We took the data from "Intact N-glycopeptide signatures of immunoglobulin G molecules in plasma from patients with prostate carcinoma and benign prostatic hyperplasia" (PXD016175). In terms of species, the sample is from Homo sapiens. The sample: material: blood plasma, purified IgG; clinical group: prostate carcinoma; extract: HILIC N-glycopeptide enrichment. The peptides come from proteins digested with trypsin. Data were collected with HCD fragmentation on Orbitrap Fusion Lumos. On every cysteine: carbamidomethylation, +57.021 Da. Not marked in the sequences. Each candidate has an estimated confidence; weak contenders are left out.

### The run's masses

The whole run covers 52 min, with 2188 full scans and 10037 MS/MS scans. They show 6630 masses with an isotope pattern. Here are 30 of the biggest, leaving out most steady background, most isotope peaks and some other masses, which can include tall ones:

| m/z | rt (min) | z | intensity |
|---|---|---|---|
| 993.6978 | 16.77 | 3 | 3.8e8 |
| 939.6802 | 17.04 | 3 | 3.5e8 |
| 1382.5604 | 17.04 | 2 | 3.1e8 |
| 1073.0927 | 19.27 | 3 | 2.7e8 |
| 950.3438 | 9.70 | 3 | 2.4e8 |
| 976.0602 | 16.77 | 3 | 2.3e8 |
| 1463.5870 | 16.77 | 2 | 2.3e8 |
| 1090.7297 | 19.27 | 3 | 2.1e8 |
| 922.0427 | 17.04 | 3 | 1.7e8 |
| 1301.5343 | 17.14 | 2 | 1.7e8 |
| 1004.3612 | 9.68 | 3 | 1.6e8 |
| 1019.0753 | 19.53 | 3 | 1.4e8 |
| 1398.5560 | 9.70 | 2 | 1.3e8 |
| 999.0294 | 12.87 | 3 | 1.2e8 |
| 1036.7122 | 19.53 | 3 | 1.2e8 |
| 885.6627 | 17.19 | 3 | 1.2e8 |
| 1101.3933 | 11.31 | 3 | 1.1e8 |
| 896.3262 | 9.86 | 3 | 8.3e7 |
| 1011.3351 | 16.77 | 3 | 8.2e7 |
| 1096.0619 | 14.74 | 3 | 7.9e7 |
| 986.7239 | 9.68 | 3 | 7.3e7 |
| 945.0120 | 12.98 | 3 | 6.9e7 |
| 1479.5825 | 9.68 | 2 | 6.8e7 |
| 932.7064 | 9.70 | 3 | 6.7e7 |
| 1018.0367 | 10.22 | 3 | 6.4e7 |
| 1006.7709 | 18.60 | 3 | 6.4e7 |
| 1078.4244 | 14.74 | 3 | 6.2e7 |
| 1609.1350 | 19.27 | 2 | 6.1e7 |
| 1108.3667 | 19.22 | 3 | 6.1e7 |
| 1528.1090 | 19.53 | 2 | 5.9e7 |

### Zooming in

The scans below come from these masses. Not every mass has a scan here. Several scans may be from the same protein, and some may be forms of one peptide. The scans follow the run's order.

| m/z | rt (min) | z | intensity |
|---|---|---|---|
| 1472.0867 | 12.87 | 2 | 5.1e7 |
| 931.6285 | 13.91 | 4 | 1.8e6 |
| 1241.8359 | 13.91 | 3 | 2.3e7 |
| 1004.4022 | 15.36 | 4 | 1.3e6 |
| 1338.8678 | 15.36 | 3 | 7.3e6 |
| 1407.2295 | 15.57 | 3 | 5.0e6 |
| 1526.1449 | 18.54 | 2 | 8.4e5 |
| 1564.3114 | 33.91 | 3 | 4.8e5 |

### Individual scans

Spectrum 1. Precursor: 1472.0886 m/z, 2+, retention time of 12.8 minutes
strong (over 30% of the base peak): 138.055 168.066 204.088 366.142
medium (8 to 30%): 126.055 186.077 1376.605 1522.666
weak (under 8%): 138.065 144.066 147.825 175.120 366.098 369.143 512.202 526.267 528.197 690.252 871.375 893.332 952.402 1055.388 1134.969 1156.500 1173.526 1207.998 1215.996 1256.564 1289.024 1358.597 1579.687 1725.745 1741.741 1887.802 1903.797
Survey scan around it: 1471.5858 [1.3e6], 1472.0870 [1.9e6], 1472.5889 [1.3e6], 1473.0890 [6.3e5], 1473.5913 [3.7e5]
Fragment ions: 175.120 -> y1 +R, 526.267 -> y4 +STY, 369.143 -> b3-H2O, 138.055 -> ox HexNAc fragment, 144.066 -> ox HexNAc fragment, 168.066 -> ox HexNAc-2H2O, 186.077 -> ox HexNAc-H2O, 204.088 -> ox HexNAc, 366.142 -> ox HexHexNAc, 512.202 -> ox HexHexNAcFuc, 528.197 -> ox Hex2HexNAc, 871.375 -> Y3++, 952.402 -> Y4++, 1173.526 -> Y0, 1376.605 -> Y1, 1522.666 -> Y1+Fuc, 1579.687 -> Y2, 1725.745 -> Y2+Fuc, 1741.741 -> Y3, 1903.797 -> Y4
Candidates:
- EEQFN[+1768.6395]STYR as its M+1 isotope 90%
Source protein: Immunoglobulin heavy constant gamma 4 (IGHG4, P01861)

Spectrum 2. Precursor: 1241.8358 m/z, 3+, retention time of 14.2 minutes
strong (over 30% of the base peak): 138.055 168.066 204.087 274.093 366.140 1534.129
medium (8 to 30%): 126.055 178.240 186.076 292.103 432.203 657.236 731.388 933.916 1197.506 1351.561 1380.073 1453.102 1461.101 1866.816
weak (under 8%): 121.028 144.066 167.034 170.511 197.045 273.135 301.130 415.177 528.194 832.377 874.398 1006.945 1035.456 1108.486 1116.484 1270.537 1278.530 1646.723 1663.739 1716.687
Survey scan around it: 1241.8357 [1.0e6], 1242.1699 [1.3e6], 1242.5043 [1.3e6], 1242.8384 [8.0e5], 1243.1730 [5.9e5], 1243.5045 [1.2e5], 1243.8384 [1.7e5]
Fragment ions: 432.203 -> y3 +PCR, 731.388 -> y6 +VTV, 301.130 -> b2 +HY, 415.177 -> y3-NH3, 273.135 -> a2, 138.055 -> ox HexNAc fragment, 144.066 -> ox HexNAc fragment, 168.066 -> ox HexNAc-2H2O, 186.076 -> ox HexNAc-H2O, 204.087 -> ox HexNAc, 274.093 -> ox NeuAc-H2O, 292.103 -> ox NeuAc, 366.140 -> ox HexHexNAc, 528.194 -> ox Hex2HexNAc, 657.236 -> ox HexHexNAcNeuAc, 832.377 -> Y0++, 933.916 -> Y1++, 1006.945 -> Y1+Fuc++, 1035.456 -> Y2++, 1108.486 -> Y2+Fuc++, 1116.484 -> Y3++, 1197.506 -> Y4++, 1278.530 -> Y5++, 1663.739 -> Y0, 1866.816 -> Y1
Candidates:
- HYTN[+2059.7349]SSQDVTVPCR 90%
Source protein: Immunoglobulin alpha-2 heavy chain (P0DOX2) (or a close relative)

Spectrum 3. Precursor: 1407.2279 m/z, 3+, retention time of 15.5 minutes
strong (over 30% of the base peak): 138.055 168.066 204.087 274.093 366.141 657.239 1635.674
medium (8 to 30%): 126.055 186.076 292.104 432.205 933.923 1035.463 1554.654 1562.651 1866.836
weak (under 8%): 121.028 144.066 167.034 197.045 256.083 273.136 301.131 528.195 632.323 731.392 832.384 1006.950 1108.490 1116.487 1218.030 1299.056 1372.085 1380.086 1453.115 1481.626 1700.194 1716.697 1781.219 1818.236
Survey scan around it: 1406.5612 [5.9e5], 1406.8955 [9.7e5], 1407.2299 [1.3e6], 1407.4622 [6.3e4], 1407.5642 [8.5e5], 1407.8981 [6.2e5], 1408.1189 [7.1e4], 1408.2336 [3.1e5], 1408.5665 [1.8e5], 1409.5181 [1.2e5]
Fragment ions: 432.205 -> y3 +PCR, 632.323 -> y5 +TV, 731.392 -> y6 +V, 301.131 -> b2 +HY, 273.136 -> a2, 138.055 -> ox HexNAc fragment, 144.066 -> ox HexNAc fragment, 168.066 -> ox HexNAc-2H2O, 186.076 -> ox HexNAc-H2O, 204.087 -> ox HexNAc, 274.093 -> ox NeuAc-H2O, 292.104 -> ox NeuAc, 366.141 -> ox HexHexNAc, 528.195 -> ox Hex2HexNAc, 657.239 -> ox HexHexNAcNeuAc, 832.384 -> Y0++, 933.923 -> Y1++, 1006.950 -> Y1+Fuc++, 1035.463 -> Y2++, 1108.490 -> Y2+Fuc++, 1116.487 -> Y3++, 1866.836 -> Y1
Candidates:
- HYTN[+2553.9097]SSQDVTVPCR as its M+2 isotope 90%
Source protein: Immunoglobulin alpha-2 heavy chain (P0DOX2) (or a close relative)

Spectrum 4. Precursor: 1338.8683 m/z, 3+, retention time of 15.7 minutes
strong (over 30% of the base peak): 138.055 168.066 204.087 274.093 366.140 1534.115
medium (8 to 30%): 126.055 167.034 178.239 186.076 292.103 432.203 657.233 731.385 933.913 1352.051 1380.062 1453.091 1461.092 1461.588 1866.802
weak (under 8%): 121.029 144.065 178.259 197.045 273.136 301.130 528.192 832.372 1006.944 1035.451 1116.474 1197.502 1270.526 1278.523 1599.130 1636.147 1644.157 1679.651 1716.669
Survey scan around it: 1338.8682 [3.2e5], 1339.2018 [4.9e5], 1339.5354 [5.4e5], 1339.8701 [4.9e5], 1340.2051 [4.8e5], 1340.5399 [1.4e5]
Fragment ions: 432.203 -> y3 +PCR, 731.385 -> y6 +VTV, 301.130 -> b2 +HY, 1116.474 -> b10-NH3, 273.136 -> a2, 138.055 -> ox HexNAc fragment, 144.065 -> ox HexNAc fragment, 168.066 -> ox HexNAc-2H2O, 186.076 -> ox HexNAc-H2O, 204.087 -> ox HexNAc, 274.093 -> ox NeuAc-H2O, 292.103 -> ox NeuAc, 366.140 -> ox HexHexNAc, 528.192 -> ox Hex2HexNAc, 657.233 -> ox HexHexNAcNeuAc, 832.372 -> Y0++, 933.913 -> Y1++, 1006.944 -> Y1+Fuc++, 1035.451 -> Y2++, 1197.502 -> Y4++, 1278.523 -> Y5++, 1866.802 -> Y1
Candidates:
- HYTN[+2350.8304]SSQDVTVPCR 90%
Source protein: Immunoglobulin alpha-2 heavy chain (P0DOX2) (or a close relative)

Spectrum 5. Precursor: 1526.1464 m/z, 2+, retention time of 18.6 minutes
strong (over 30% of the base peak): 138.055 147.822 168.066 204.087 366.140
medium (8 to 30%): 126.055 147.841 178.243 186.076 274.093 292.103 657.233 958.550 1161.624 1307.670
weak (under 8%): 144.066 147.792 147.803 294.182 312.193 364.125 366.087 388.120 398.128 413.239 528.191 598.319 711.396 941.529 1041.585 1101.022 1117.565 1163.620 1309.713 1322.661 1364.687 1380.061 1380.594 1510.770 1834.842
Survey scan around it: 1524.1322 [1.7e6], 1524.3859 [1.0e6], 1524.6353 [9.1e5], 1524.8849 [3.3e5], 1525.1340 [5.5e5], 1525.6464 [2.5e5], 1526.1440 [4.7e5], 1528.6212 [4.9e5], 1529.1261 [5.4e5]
Fragment ions: 312.193 -> b3 +TPL, 413.239 -> b4 +T, 598.319 -> b6 +AN, 711.396 -> b7 +I, 294.182 -> b3-H2O, 138.055 -> ox HexNAc fragment, 144.066 -> ox HexNAc fragment, 168.066 -> ox HexNAc-2H2O, 186.076 -> ox HexNAc-H2O, 204.087 -> ox HexNAc, 366.140 -> ox HexHexNAc, 528.191 -> ox Hex2HexNAc, 958.550 -> Y0, 1161.624 -> Y1, 1307.670 -> Y1+Fuc, 1510.770 -> Y2+Fuc
Candidates:
- TPLTANITK with an N-glycan of about 2093 Da, composition not settled 90%
Source protein: Immunoglobulin alpha-2 heavy chain (P0DOX2) (or a close relative)

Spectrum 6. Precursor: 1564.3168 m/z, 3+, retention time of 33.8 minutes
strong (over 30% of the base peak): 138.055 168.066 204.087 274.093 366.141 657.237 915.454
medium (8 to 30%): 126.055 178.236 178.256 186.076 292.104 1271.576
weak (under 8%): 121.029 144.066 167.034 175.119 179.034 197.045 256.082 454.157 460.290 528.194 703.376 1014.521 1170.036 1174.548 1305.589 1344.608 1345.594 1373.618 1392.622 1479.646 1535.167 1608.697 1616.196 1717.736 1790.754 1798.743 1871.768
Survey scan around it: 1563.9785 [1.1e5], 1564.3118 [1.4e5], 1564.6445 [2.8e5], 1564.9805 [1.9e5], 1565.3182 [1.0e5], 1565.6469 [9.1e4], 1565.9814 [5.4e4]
Fragment ions: 175.119 -> y1 +R, 460.290 -> y4 +TAI, 703.376 -> y6 +QD, 915.454 -> y8 +PD, 1014.521 -> y9 +V, 1174.548 -> y10 +C, 1305.589 -> y11 +M, 1392.622 -> y12 +S, 1479.646 -> y13 +S, 138.055 -> ox HexNAc fragment, 144.066 -> ox HexNAc fragment, 168.066 -> ox HexNAc-2H2O, 186.076 -> ox HexNAc-H2O, 204.087 -> ox HexNAc, 274.093 -> ox NeuAc-H2O, 292.104 -> ox NeuAc, 366.141 -> ox HexHexNAc, 528.194 -> ox Hex2HexNAc, 657.237 -> ox HexHexNAcNeuAc, 1170.036 -> Y0++, 1271.576 -> Y1++, 1344.608 -> Y1+Fuc++, 1535.167 -> Y4++, 1616.196 -> Y5++
Candidates:
- GLTFQQN[+2350.8304]ASSMCVPDQDTAIR as its M+1 isotope 90%
Source protein: Immunoglobulin heavy constant mu (IGHM, P01871) (or a close relative)

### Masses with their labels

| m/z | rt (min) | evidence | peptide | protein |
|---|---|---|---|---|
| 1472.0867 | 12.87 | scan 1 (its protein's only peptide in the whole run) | EEQFN[+1768.6395]STYR as its M+1 isotope | IGHG4 (rests on one peptide) |
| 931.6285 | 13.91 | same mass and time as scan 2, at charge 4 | HYTN[+2059.7349]SSQDVTVPCR | Immunoglobulin alpha-2 heavy chain (P0DOX2) (or a close relative) |
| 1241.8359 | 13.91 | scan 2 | HYTN[+2059.7349]SSQDVTVPCR | Immunoglobulin alpha-2 heavy chain (P0DOX2) (or a close relative) |
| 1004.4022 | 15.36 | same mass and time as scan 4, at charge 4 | HYTN[+2350.8304]SSQDVTVPCR | Immunoglobulin alpha-2 heavy chain (P0DOX2) (or a close relative) |
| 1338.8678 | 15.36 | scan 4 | HYTN[+2350.8304]SSQDVTVPCR | Immunoglobulin alpha-2 heavy chain (P0DOX2) (or a close relative) |
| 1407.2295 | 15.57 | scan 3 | HYTN[+2553.9097]SSQDVTVPCR as its M+2 isotope | Immunoglobulin alpha-2 heavy chain (P0DOX2) (or a close relative) |
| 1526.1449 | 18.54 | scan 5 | TPLTANITK with an N-glycan of about 2093 Da, composition not settled | Immunoglobulin alpha-2 heavy chain (P0DOX2) (or a close relative) |
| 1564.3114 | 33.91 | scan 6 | GLTFQQN[+2350.8304]ASSMCVPDQDTAIR as its M+1 isotope | IGHM (or a close relative) |

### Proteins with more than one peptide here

- Scans 2, 3, 4 and 5: 2 peptides of Immunoglobulin alpha-2 heavy chain (P0DOX2). These scans cover residues 204-217 and 315-323 of its 455 residues. Each could also come from a close relative.